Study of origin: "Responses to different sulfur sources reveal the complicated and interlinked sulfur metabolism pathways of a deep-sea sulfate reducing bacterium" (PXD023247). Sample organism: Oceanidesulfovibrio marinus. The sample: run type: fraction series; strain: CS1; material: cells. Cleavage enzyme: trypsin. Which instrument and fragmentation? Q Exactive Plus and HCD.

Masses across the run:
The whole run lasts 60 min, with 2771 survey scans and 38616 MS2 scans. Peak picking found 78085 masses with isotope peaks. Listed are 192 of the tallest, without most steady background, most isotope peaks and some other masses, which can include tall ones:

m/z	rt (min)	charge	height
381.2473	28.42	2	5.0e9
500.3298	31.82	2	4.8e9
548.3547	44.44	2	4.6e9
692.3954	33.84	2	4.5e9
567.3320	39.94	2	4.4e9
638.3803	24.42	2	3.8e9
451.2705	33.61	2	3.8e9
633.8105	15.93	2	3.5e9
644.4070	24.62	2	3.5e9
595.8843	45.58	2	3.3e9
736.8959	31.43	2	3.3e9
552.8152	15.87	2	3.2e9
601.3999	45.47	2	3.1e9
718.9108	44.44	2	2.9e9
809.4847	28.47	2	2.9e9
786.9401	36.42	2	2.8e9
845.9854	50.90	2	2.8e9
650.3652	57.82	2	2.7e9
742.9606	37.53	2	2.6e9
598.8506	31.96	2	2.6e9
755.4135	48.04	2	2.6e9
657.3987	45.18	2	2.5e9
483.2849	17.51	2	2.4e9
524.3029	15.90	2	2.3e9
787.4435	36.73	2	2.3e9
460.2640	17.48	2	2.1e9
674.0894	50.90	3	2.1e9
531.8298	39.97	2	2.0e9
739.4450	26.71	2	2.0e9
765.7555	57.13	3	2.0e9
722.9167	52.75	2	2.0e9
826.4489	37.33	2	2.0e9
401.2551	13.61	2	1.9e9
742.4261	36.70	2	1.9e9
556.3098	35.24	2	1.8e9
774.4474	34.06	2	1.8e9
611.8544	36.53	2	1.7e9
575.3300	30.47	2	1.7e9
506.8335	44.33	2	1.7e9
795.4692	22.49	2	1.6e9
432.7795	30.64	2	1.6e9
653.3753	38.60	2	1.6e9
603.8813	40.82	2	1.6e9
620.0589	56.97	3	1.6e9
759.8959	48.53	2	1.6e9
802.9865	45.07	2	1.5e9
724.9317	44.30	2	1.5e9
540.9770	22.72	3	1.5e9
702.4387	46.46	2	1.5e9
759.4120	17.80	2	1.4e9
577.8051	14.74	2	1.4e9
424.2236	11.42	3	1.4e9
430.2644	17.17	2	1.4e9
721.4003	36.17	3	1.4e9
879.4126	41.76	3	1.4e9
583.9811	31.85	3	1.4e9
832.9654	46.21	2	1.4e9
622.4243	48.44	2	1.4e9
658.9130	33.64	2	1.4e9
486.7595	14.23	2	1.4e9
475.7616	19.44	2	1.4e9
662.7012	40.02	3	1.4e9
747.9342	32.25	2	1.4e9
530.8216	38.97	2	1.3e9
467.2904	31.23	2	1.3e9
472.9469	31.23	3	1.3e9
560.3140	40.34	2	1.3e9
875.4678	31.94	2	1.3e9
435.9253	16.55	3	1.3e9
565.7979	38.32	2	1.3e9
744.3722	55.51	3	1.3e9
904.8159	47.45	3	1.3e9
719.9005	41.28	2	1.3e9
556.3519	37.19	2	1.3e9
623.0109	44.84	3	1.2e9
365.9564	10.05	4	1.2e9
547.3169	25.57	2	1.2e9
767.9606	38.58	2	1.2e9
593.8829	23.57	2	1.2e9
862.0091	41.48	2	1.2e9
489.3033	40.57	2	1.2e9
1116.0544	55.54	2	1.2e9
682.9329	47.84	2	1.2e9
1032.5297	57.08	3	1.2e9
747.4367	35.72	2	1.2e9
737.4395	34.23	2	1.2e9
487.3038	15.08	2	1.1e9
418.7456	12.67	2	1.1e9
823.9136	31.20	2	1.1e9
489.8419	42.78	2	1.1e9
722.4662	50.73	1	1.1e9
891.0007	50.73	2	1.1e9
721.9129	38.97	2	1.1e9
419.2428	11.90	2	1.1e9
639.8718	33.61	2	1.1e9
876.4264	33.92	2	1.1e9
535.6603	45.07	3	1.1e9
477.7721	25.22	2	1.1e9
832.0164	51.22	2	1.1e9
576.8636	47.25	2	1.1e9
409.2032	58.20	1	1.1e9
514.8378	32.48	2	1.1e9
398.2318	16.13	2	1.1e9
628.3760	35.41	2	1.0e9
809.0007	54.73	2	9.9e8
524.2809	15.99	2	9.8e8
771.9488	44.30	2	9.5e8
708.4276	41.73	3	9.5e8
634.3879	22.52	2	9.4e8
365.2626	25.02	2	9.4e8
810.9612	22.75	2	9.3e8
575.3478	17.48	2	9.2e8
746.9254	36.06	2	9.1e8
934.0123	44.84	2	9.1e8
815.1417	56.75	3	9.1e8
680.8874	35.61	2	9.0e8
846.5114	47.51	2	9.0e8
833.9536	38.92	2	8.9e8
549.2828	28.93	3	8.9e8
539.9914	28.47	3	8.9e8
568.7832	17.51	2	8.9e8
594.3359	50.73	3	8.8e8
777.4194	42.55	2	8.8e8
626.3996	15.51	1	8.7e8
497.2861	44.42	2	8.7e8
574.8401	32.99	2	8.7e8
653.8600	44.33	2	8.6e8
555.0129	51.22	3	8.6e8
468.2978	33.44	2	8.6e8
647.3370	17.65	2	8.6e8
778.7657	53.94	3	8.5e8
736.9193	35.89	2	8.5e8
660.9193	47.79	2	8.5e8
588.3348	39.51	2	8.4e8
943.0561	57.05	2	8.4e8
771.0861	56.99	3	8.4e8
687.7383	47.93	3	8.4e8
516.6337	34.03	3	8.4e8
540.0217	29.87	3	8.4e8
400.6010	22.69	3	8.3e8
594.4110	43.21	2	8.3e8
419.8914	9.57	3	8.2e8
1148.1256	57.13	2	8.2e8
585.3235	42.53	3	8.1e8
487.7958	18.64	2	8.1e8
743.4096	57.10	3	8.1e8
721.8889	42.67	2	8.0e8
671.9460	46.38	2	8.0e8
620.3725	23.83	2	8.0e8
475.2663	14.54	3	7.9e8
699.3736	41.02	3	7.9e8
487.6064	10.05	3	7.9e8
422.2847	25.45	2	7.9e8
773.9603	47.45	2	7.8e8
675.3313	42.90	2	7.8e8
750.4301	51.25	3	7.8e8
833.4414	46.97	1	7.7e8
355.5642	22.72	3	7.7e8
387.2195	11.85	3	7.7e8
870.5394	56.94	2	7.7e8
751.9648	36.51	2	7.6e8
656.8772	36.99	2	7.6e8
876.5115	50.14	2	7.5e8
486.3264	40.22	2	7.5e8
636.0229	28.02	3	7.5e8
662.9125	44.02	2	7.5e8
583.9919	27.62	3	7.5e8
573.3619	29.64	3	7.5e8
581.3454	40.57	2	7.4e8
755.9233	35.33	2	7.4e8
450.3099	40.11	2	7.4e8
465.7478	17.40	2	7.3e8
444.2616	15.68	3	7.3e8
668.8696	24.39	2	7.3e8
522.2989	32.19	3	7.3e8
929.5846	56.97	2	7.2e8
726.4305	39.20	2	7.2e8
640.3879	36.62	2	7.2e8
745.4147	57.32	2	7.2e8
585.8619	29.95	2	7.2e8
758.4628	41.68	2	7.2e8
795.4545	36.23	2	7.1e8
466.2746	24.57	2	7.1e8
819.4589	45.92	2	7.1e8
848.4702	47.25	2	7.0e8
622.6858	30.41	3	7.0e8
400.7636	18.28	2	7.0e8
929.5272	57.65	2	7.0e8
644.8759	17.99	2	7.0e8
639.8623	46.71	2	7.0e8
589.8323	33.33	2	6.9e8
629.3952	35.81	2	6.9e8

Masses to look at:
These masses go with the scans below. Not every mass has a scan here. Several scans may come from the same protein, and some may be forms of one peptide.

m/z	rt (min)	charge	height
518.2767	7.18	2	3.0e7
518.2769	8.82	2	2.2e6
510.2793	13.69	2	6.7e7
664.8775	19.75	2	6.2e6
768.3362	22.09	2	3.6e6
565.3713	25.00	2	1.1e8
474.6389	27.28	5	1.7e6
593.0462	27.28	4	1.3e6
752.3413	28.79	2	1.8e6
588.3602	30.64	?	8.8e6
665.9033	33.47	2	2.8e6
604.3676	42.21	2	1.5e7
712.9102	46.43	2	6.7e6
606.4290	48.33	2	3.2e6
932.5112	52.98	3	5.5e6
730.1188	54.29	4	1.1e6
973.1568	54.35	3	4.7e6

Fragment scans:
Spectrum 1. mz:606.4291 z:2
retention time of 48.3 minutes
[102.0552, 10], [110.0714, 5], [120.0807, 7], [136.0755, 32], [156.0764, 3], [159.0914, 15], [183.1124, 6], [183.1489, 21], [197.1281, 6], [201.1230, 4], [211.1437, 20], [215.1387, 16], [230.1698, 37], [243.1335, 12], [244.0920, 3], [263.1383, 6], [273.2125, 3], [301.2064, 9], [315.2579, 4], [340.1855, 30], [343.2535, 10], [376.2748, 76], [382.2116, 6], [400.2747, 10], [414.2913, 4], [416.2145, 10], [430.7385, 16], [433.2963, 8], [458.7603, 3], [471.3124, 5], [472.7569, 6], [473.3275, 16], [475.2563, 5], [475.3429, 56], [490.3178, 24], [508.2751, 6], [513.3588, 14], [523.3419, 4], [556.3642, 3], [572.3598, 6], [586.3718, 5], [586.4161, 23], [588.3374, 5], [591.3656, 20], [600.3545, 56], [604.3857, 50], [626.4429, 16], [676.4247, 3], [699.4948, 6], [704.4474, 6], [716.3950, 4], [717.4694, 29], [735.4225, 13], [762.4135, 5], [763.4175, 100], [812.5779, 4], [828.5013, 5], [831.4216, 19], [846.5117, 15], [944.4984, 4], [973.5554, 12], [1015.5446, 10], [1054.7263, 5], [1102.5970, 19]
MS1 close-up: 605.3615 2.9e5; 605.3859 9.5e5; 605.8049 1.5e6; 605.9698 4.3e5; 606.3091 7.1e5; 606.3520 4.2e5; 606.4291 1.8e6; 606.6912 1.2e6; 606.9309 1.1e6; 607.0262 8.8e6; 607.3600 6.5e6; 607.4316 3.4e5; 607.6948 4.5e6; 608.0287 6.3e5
Assignment: [+229.1629]-AVLLPLK[+229.1629] (95%)
Assigned peaks: y1 (376.2748), cleaved tag (230.1698), y3 (586.4161), b4 (626.4429), b3 (513.3588), b2 (400.2747), b1 (301.2064), y4 (699.4948), y5 (812.5779), a1 (273.2125)

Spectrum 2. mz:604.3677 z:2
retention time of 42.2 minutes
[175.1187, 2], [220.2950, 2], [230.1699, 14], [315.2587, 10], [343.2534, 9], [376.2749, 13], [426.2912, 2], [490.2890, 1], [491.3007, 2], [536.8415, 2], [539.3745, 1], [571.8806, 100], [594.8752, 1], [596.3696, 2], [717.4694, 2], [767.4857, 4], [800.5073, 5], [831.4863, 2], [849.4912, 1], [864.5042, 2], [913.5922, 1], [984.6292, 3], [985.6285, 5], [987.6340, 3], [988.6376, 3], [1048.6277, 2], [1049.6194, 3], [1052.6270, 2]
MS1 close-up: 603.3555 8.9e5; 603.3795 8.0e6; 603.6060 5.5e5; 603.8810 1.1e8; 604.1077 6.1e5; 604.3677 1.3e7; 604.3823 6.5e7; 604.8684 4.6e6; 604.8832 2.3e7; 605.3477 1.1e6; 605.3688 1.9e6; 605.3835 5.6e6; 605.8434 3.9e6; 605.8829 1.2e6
Assignment: [+229.1629]-ILETYLAR (90%)
Assigned peaks: cleaved tag (230.1699), a1 (315.2587), b1 (343.2534), y1 (175.1187), b5-H2O (831.4863), b5 (849.4912)

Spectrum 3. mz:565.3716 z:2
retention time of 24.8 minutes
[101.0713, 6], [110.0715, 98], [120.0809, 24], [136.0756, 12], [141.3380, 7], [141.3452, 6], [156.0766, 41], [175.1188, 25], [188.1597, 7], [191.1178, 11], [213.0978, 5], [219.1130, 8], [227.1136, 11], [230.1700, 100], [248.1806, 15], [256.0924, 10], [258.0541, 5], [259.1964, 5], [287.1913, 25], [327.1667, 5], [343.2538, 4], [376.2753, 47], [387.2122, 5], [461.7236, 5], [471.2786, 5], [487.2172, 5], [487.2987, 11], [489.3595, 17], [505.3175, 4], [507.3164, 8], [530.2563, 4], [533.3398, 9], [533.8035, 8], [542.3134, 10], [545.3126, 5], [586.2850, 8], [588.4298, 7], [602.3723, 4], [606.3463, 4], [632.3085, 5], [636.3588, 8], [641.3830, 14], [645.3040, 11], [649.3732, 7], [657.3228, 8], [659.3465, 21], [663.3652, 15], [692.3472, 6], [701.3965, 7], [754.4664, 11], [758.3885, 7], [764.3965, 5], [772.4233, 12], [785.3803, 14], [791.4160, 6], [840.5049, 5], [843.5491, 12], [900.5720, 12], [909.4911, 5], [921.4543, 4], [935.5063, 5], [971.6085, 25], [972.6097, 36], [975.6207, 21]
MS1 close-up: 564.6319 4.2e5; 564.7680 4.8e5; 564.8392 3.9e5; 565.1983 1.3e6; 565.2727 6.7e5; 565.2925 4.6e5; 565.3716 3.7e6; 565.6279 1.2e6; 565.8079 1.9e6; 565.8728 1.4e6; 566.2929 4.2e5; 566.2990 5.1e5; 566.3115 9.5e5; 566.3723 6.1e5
Assignment: [+229.1629]-GPSAVIK[+229.1629] (98%)
Assigned peaks: cleaved tag (230.1700), y1 (376.2753), b1 (287.1913), y2 (489.3595), b5 (641.3830), y6 (843.5491), b6 (754.4664), b4 (542.3134), y3 (588.4298), b3 (471.2786), a1 (259.1964)

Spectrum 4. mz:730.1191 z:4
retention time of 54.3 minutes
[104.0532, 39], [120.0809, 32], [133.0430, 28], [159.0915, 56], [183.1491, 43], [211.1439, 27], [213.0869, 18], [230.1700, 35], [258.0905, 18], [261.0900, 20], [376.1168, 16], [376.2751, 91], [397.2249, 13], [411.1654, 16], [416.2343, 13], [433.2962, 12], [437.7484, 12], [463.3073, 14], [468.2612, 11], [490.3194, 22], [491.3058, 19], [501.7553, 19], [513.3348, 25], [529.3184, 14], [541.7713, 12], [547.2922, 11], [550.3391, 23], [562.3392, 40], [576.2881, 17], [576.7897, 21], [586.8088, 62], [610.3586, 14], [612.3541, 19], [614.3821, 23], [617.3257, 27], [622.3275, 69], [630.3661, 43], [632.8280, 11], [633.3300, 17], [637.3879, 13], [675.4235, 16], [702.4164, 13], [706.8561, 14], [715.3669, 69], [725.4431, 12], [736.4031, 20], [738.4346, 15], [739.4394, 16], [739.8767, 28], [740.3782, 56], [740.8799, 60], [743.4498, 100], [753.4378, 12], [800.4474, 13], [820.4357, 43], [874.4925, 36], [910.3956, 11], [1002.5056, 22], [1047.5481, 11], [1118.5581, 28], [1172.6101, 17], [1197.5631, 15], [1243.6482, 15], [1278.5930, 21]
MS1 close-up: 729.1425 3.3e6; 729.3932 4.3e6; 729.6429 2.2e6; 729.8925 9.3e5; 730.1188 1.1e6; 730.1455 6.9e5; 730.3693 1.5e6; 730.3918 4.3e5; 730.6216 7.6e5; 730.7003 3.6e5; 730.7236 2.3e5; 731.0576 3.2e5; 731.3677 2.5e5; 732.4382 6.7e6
Assignment: [+229.1629]-ADLTLMEDC[+57.0215]PLWAGLSDADTHK[+229.1629] (99%)
Assigned peaks: b5 (743.4498), y1 (376.2751), y10++ (622.3275), y11++ (715.3669), y9++ (586.8088), W immonium (159.0915), b4 (630.3661), internal-PL-CO (183.1491), y13++ (820.4357), M immonium (104.0532), b6 (874.4925), cleaved tag (230.1700), C(cam) immonium (133.0430), b8 (1118.5581), internal-PL (211.1439), y2 (513.3348), y3 (614.3821), y7 (1002.5056), b9 (1278.5930), internal-ME (261.0900), b4-H2O (612.3541), y7++ (501.7553), internal-C[+57.0215]P (258.0905), y9 (1172.6101), internal-MED (376.1168), y10 (1243.6482), b3 (529.3184), y11-NH3++ (706.8561), b2 (416.2343), y5 (800.4474), internal-PLW (397.2249), b5-H2O (725.4431), y13+++ (547.2922), internal-PLWA (468.2612)

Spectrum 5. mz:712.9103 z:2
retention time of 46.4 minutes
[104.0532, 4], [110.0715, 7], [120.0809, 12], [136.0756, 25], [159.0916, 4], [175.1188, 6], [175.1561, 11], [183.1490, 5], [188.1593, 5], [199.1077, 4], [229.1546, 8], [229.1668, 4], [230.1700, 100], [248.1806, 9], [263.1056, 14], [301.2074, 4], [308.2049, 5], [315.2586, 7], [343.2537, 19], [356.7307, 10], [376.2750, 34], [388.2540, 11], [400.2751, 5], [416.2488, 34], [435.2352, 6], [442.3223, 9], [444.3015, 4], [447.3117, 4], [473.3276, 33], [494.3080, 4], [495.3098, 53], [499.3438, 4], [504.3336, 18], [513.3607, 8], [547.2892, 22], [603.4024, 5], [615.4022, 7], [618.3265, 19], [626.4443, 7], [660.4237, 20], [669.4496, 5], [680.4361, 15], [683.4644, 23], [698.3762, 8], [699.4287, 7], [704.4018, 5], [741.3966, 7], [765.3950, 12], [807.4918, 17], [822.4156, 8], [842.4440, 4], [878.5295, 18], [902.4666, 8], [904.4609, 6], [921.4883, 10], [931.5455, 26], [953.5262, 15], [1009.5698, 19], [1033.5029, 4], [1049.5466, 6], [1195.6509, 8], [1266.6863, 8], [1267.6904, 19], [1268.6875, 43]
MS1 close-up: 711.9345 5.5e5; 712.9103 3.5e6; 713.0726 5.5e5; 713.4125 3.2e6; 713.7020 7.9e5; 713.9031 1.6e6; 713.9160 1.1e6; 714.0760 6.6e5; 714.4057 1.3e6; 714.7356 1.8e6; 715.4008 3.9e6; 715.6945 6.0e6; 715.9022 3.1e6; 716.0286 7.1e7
Assignment: [+229.1629]-WMAFGVQK[+229.1629] (99%)
Assigned peaks: cleaved tag (230.1700), y1 (376.2750), b1 (416.2488), b2 (547.2892), y4 (660.4237), y7 (1009.5698), b3 (618.3265), y6 (878.5295), y2 (504.3336), y5 (807.4918), F immonium (120.0809), b4 (765.3950), a1 (388.2540), b6 (921.4883), b5 (822.4156), b7 (1049.5466), y3 (603.4024), precursor-NH3++ (704.4018), M immonium (104.0532), W immonium (159.0916)

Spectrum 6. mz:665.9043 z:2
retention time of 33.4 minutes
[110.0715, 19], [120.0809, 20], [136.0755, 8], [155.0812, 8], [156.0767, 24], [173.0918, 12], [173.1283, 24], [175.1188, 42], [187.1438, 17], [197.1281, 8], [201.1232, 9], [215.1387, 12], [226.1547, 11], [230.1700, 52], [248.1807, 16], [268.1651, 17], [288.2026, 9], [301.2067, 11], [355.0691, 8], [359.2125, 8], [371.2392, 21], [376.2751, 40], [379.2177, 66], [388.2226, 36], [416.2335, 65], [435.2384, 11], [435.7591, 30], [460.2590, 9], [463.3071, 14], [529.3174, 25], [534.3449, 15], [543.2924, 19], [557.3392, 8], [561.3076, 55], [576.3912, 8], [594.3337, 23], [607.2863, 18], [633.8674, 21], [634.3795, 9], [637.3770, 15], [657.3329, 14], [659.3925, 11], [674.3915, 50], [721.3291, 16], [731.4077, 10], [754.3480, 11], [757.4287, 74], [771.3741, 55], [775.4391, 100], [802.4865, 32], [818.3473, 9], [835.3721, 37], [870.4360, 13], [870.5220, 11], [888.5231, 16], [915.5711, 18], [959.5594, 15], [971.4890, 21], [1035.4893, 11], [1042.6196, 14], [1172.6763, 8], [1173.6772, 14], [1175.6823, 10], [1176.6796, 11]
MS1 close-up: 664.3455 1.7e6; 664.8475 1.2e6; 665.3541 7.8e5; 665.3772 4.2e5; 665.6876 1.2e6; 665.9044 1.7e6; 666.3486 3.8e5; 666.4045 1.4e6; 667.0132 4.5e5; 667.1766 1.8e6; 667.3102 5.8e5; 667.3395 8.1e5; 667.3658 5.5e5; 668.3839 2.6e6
Assignment: [+229.1629]-ADLPESLK[+229.1629] (90%)
Assigned peaks: b2 (416.2335), cleaved tag (230.1700), y1 (376.2751), y5 (802.4865), b3 (529.3174), y6 (915.5711), b1 (301.2067), y3 (576.3912)

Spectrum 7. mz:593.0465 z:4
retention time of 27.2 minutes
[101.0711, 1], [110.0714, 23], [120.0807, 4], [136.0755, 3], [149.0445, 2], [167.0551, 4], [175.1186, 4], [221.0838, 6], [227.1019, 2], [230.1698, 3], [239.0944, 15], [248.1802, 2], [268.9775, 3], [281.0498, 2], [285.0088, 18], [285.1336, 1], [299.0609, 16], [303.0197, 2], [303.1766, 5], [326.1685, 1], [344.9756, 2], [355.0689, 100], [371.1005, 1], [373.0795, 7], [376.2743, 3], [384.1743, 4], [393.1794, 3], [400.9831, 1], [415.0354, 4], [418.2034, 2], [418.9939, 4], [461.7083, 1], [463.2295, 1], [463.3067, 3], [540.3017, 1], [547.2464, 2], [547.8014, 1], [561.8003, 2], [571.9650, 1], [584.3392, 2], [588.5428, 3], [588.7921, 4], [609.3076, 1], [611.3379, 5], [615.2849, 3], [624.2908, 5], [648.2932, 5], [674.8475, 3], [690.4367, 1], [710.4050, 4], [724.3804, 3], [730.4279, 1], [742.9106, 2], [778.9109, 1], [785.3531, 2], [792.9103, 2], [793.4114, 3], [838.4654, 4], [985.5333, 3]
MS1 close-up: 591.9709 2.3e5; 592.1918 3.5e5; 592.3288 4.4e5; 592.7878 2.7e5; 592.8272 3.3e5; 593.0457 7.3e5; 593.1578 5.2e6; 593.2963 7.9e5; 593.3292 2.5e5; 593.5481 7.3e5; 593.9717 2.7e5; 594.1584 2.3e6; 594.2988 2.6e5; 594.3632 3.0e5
Assignment: [+229.1629]-FYAVQFHPEVHHTEDGAR (99%)
Assigned peaks: H immonium (110.0714), y6 (648.2932), y3 (303.1766), b3 (611.3379), y11++ (624.2908), F immonium (120.0807), y1 (175.1186), b5 (838.4654), b4 (710.4050), precursor-NH3++++ (588.7921), y10+++ (384.1743), cleaved tag (230.1698), y7++ (393.1794), Y immonium (136.0755), y11-H2O++ (615.2849), b9++ (674.8475), b6 (985.5333), b10++ (724.3804), precursor-H2O++++ (588.5428), b11++ isotope (793.4114), b11++ (792.9103), b7++ (561.8003), y7 (785.3531), y5 (547.2464), y4 (418.2034), Q immonium (101.0711), b2 (540.3017), internal-HPEV (463.2295), internal-PEV (326.1685), y8++ (461.7083)

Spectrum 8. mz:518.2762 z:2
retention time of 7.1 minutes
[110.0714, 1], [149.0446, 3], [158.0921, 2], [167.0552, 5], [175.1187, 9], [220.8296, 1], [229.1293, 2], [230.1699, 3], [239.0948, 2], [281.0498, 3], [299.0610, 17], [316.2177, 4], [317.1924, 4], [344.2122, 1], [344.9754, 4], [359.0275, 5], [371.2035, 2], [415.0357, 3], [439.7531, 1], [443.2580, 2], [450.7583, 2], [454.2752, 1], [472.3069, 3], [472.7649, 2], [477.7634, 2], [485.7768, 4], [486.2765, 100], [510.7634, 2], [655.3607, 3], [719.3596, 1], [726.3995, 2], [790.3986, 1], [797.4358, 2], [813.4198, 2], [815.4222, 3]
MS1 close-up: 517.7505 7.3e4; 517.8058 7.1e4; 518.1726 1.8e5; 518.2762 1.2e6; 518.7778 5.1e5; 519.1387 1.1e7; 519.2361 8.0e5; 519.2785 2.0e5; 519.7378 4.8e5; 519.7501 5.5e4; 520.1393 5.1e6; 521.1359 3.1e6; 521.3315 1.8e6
Assignment: [+229.1629]-NM[+15.9949]VEAAR (90%)
Assigned peaks: precursor-CH4SO++ (486.2765), y1 (175.1187), y3 (317.1924), a1 (316.2177), cleaved tag (230.1699), b4-CH4SO (655.3607), y1-NH3 (158.0921), b5-CH4SO (726.3995), y2-NH3 (229.1293), b6-CH4SO (797.4358), b1 (344.2122), b4 (719.3596), b5 (790.3986)

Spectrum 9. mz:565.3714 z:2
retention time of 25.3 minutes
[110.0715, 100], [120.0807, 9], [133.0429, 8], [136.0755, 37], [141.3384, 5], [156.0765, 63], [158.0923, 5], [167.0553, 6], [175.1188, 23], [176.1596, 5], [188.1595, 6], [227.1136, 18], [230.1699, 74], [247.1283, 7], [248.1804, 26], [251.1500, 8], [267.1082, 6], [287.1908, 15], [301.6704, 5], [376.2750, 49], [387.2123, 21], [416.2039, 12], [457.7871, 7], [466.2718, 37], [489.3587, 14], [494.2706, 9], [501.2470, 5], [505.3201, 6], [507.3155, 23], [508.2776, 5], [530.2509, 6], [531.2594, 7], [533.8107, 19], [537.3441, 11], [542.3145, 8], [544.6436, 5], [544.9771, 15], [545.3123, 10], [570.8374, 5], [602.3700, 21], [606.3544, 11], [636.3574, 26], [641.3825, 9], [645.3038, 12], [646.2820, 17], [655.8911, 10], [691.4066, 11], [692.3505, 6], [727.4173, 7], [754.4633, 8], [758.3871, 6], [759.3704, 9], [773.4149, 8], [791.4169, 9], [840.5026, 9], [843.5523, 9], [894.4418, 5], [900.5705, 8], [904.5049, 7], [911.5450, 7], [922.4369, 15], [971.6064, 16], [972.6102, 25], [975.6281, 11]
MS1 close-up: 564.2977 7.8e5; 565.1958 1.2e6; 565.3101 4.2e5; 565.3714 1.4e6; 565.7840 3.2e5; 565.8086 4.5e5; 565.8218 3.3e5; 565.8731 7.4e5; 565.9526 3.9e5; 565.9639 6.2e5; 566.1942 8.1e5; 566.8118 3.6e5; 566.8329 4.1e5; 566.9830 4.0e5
Same precursor as scan 3. Recurring here: that scan's b1, b4, b5, b6, y1, y2 and y6.
Assignment: [+229.1629]-GPSAVIK[+229.1629] (90%)
Assigned peaks: cleaved tag (230.1699), y1 (376.2750), b1 (287.1908), y2 (489.3587), b5 (641.3825), y6 (843.5523), b6 (754.4633), b4 (542.3145)

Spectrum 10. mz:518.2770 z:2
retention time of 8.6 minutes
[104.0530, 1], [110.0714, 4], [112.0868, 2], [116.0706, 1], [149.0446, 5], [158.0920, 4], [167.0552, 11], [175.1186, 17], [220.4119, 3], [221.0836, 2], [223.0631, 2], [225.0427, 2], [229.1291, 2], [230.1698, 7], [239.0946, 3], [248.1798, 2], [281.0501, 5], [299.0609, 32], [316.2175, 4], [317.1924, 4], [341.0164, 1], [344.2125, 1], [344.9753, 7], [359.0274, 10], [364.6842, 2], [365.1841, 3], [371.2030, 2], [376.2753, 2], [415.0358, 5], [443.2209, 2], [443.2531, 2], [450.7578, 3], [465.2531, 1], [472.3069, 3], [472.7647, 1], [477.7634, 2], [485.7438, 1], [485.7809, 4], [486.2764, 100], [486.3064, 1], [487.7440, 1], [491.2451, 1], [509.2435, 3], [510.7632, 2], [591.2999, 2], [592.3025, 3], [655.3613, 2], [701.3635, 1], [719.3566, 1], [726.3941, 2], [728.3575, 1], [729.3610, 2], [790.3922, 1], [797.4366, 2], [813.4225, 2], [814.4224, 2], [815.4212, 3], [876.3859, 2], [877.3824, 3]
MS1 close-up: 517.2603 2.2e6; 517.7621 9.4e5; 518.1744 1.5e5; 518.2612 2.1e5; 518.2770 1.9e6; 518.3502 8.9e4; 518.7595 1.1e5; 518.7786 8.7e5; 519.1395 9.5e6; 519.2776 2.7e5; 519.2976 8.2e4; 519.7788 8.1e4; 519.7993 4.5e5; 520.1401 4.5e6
Same precursor as scan 8, but 2 min later. Shared peaks include scan 8's b1, b4, b5, y1 and y3.
Assignment: [+229.1629]-NM[+15.9949]VEAAR (90%)
Assigned peaks: precursor-CH4SO++ (486.2764), y1 (175.1186), cleaved tag (230.1698), y3 (317.1924), a1 (316.2175), y1-NH3 (158.0920), b5-CH4SO (726.3941), b4-CH4SO (655.3613), R-NH3 immonium (112.0868), y2-NH3 (229.1291), b6-CH4SO (797.4366), b1 (344.2125), b4 (719.3566), b2 (491.2451), M immonium (104.0530), b5 (790.3922)

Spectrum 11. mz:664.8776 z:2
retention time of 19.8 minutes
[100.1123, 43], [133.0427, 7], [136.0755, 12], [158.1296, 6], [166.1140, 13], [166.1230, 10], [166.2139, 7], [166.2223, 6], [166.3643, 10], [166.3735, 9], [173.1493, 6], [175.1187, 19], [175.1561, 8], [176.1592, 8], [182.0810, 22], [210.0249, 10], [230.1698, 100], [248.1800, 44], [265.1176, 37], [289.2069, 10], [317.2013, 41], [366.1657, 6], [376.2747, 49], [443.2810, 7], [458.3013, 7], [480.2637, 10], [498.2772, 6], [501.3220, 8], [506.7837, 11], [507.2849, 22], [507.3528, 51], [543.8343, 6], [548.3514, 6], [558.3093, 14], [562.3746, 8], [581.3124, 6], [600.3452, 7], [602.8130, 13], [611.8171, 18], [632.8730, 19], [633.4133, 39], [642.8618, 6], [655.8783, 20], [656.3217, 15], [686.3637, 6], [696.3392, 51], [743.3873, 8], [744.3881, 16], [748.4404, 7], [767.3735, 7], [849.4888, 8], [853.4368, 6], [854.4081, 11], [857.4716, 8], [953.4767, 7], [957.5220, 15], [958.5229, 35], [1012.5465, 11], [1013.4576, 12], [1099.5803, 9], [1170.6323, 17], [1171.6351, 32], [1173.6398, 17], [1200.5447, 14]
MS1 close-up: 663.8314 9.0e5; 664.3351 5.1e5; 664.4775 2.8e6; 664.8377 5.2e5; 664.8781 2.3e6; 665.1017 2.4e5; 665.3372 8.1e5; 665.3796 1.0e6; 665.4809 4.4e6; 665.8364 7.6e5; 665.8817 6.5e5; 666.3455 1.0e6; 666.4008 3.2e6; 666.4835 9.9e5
Assignment: [+229.1629]-SYTDASVK[+229.1629] (99%)
Assigned peaks: cleaved tag (230.1698), b4 (696.3392), y1 (376.2747), b1 (317.2013), y4 (633.4133), Y immonium (136.0755), y7 (1012.5465), b6 (854.4081), y7++ (506.7837), b2 (480.2637), a1 (289.2069), y3 (562.3746), y6 (849.4888), b7 (953.4767), y5 (748.4404), b5 (767.3735), b3 (581.3124)

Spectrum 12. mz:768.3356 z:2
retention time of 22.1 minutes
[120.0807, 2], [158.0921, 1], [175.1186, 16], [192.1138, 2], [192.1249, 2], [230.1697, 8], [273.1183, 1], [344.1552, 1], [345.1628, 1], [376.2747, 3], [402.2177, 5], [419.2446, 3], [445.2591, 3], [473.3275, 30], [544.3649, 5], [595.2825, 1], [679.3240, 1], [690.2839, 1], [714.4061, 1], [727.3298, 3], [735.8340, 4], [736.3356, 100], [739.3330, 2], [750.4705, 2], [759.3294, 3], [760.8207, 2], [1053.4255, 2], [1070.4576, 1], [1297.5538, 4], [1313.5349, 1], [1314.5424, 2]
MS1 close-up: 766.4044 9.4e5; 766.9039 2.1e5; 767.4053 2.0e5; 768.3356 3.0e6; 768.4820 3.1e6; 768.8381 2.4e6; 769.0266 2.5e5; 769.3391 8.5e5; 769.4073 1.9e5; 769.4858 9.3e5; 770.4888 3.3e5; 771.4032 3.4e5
Assignment: [+229.1629]-GDW[+31.9898]SM[+15.9949]SSFADR (40%)
Assigned peaks: precursor-CH4SO++ (736.3356), y1 (175.1186), cleaved tag (230.1697), b2 (402.2177), b10-CH4SO (1297.5538), precursor-H2O++ (759.3294), F immonium (120.0807), y1-NH3 (158.0921), y3-NH3 (344.1552), y2-NH3 (273.1183), y5 (595.2825), y9-CH4SO (1070.4576)

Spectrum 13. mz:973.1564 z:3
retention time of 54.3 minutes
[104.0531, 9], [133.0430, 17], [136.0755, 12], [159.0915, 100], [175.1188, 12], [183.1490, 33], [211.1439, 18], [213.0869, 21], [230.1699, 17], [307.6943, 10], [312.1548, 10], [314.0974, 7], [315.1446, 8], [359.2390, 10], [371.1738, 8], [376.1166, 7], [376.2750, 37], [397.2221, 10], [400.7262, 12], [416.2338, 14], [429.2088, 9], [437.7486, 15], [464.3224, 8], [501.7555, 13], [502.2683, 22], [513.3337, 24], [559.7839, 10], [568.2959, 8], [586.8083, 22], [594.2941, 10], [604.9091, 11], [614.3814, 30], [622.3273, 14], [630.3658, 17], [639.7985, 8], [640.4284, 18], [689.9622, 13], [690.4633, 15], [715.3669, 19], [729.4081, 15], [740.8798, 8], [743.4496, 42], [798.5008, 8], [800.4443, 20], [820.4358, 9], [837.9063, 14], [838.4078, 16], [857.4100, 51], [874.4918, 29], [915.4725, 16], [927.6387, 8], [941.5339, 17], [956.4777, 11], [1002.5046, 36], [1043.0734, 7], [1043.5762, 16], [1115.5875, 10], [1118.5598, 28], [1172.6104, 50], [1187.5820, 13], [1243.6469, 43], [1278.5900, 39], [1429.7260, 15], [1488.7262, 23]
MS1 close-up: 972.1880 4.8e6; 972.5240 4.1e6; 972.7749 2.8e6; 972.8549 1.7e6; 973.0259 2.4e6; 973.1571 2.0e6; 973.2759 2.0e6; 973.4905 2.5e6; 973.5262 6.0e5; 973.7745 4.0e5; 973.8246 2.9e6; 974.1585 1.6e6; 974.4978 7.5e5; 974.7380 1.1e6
Same neutral mass as scan 4, at another charge and at about the same time. The peaks in common include scan 4's y7, y7++, y9, y9++, y10, y10++, y11++ and y13++.
Assignment: [+229.1629]-ADLTLMEDC[+57.0215]PLWAGLSDADTHK[+229.1629] (99%)
Assigned peaks: W immonium (159.0915), y9 (1172.6104), y10 (1243.6469), b5 (743.4496), b9 (1278.5900), y1 (376.2750), y7 (1002.5046), internal-PL-CO (183.1490), y3 (614.3814), b6 (874.4918), b8 (1118.5598), y2 (513.3337), b11 (1488.7262), y9++ (586.8083), y5 (800.4443), y11++ (715.3669), internal-PL (211.1439), b4 (630.3658), C(cam) immonium (133.0430), cleaved tag (230.1699), y6 (915.4725), y11 (1429.7260), y4 (729.4081), y10++ (622.3273), b2 (416.2338), y7++ (501.7555), y5++ (400.7262), y3++ (307.6943), internal-PLW (397.2221), y8 (1115.5875), y13++ (820.4358), M immonium (104.0531), internal-C[+57.0215]PL (371.1738), internal-WAG (315.1446), internal-MED (376.1166)

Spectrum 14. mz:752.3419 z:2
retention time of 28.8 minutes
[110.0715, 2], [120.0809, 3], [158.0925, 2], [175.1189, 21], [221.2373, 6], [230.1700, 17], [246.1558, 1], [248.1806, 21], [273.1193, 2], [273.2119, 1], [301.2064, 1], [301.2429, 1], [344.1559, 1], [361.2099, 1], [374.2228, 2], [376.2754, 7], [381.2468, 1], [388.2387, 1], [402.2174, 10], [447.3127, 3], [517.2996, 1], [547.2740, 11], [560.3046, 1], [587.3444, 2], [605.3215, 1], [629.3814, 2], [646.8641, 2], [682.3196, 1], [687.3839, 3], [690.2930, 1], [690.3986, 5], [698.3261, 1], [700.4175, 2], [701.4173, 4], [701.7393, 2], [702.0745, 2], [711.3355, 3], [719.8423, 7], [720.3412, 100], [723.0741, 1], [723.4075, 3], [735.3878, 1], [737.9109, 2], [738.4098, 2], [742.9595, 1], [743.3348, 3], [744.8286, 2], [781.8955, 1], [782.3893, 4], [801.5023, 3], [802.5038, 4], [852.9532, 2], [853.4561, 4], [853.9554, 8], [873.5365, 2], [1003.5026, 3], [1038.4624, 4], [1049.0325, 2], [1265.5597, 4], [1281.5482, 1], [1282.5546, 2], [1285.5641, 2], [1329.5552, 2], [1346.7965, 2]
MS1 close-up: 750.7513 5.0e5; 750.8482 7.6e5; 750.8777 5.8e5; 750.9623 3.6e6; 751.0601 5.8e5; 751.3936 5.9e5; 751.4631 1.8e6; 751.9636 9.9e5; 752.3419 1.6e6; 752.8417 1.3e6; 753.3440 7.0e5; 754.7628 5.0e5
Assignment: [+229.1629]-GDWSM[+15.9949]SSFADR (90%)
Assigned peaks: precursor-CH4SO++ (720.3412), y1 (175.1189), cleaved tag (230.1700), b2 (402.2174), b10-CH4SO (1265.5597), y9-CH4SO (1038.4624), F immonium (120.0809), precursor-H2O++ (743.3348), y1-NH3 (158.0925), b10 (1329.5552), a2 (374.2228), y2-NH3 (273.1193), a3 (560.3046), y6 (682.3196), y3-NH3 (344.1559)

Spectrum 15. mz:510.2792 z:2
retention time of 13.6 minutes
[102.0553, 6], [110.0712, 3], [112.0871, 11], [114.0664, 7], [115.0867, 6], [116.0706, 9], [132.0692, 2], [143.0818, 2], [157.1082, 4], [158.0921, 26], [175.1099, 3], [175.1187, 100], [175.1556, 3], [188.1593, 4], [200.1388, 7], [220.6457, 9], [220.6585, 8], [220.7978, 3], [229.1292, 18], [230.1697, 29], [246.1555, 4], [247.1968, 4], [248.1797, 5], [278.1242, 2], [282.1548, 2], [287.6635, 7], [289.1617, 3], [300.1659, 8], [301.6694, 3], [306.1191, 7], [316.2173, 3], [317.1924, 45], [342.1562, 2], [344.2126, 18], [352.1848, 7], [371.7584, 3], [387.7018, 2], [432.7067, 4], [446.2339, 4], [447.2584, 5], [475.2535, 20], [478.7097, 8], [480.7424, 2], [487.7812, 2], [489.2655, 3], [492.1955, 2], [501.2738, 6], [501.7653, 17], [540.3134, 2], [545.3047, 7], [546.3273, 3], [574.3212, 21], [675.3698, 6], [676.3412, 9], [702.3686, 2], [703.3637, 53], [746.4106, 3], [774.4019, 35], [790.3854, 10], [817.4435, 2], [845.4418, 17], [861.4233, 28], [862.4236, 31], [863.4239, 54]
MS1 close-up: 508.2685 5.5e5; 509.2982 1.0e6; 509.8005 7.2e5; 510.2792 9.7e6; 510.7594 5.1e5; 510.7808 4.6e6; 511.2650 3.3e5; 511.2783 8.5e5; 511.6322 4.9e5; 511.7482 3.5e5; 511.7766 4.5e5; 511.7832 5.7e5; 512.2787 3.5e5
Against scan 8, this peptide measures about 15.99 Da lighter. Shared peaks include that scan's b1, y1 and y3. Shifted by that mass: that scan's b4 to 703.3637, b5 to 774.4019.
Assignment: [+229.1629]-NMVEAAR (99%)
Assigned peaks: y1 (175.1187), b4 (703.3637), y3 (317.1924), b5 (774.4019), cleaved tag (230.1697), y1-NH3 (158.0921), b3 (574.3212), b2 (475.2535), y2-NH3 (229.1292), b1 (344.2126), precursor-NH3++ (501.7653), b6 (845.4418), R-NH3 immonium (112.0871), y6 (676.3412), y3-NH3 (300.1659), y5 (545.3047), precursor-H2O++ (501.2738), a4 (675.3698), E immonium (102.0553), internal-AA-CO (115.0867), a2 (447.2584), y1-H2O (157.1082), y2 (246.1555), y4 (446.2339), a5 (746.4106), a1 (316.2173), a3 (546.3273), a6 (817.4435), internal-AA (143.0818)

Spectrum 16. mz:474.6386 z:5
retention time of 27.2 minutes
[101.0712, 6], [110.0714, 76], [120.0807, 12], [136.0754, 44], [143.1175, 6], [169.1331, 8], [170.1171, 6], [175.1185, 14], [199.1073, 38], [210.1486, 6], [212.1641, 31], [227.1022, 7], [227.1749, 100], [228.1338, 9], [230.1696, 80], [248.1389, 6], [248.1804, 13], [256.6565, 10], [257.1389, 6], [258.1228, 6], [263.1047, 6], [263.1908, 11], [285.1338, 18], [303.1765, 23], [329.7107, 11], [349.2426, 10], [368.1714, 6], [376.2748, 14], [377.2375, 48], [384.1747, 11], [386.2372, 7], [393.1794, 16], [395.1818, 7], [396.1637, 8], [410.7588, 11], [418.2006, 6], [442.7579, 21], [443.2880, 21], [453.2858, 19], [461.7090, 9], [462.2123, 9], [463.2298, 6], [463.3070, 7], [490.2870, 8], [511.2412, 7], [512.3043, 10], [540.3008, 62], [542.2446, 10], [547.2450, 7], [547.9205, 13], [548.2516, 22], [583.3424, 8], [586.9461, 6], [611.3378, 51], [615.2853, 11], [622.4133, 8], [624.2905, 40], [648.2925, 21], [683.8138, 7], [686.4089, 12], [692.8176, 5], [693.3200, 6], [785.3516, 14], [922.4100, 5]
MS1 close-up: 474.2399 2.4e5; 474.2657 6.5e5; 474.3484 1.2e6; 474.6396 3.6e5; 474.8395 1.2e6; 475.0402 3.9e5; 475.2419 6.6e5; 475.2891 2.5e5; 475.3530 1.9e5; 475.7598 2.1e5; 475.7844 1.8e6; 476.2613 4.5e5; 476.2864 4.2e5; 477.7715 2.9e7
The same neutral mass as scan 7, in a different charge state and at about the same time. Recurring here: scan 7's y4, y5, y6, y7, y7++, y8++, y10+++ and y11++.
Assignment: [+229.1629]-FYAVQFHPEVHHTEDGAR (99%)
Assigned peaks: cleaved tag (230.1696), H immonium (110.0714), b2 (540.3008), b3 (611.3378), b1 (377.2375), Y immonium (136.0754), y11++ (624.2905), internal-PE-CO (199.1073), y3 (303.1765), y6 (648.2925), internal-FH (285.1338), y7++ (393.1794), y1 (175.1185), y7 (785.3516), F immonium (120.0807), y10+++ (384.1747), y11-H2O++ (615.2853), a2 (512.3043), a1 (349.2426), y12+++ (462.2123), y8++ (461.7090), internal-VQ (228.1338), a3 (583.3424), y9++ (511.2412), internal-PE (227.1022), y5 (547.2450), y12-H2O++ (683.8138), internal-FH-CO (257.1389), y4 (418.2006), y15+++ (586.9461), Q immonium (101.0712), y12++ isotope (693.3200), internal-HPEV (463.2298), y12++ (692.8176), y8 (922.4100)

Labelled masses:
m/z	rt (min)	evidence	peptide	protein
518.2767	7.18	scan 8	[+229.1629]-NM[+15.9949]VEAAR	metE
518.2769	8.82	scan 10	[+229.1629]-NM[+15.9949]VEAAR	metE
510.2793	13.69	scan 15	[+229.1629]-NMVEAAR	metE
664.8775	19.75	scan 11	[+229.1629]-SYTDASVK[+229.1629]	phnD
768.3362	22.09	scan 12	[+229.1629]-GDW[+31.9898]SM[+15.9949]SSFADR (only a guess)	guaA, if the peptide is right
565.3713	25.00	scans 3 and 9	[+229.1629]-GPSAVIK[+229.1629]	guaA
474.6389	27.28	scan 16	[+229.1629]-FYAVQFHPEVHHTEDGAR	guaA
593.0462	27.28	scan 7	[+229.1629]-FYAVQFHPEVHHTEDGAR	guaA
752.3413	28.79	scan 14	[+229.1629]-GDWSM[+15.9949]SSFADR	guaA
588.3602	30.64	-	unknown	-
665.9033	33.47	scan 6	[+229.1629]-ADLPESLK[+229.1629]	phnD
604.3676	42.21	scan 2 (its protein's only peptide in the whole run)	[+229.1629]-ILETYLAR	ruvX (rests on one peptide)
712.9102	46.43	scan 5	[+229.1629]-WMAFGVQK[+229.1629]	metE
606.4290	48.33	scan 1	[+229.1629]-AVLLPLK[+229.1629]	guaA
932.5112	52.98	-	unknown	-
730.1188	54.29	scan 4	[+229.1629]-ADLTLMEDC[+57.0215]PLWAGLSDADTHK[+229.1629]	guaA
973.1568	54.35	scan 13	[+229.1629]-ADLTLMEDC[+57.0215]PLWAGLSDADTHK[+229.1629]	guaA

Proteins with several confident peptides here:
- Scans 1, 3, 4, 7, 9, 13, 14 and 16: 5 peptides of GMP synthase [glutamine-hydrolyzing] (guaA, A0A6M4X9F0). These scans cover residues 108-129, 166-183, 197-207, 340-346 and 439-445 of its 515 residues. Scan 12 may belong here too.
- Scans 5, 8, 10 and 15: 2 peptides of 5-methyltetrahydropteroyltriglutamate--homocysteine methyltransferase (metE, A0ABX6NJU3). These scans cover residues 344-351 and 748-754 of its 762 residues.
- Scans 6 and 11: 2 peptides of Phosphonate ABC transporter substrate-binding protein (phnD, A0A6P1ZC41). These scans cover residues 95-102 and 236-243 of its 293 residues.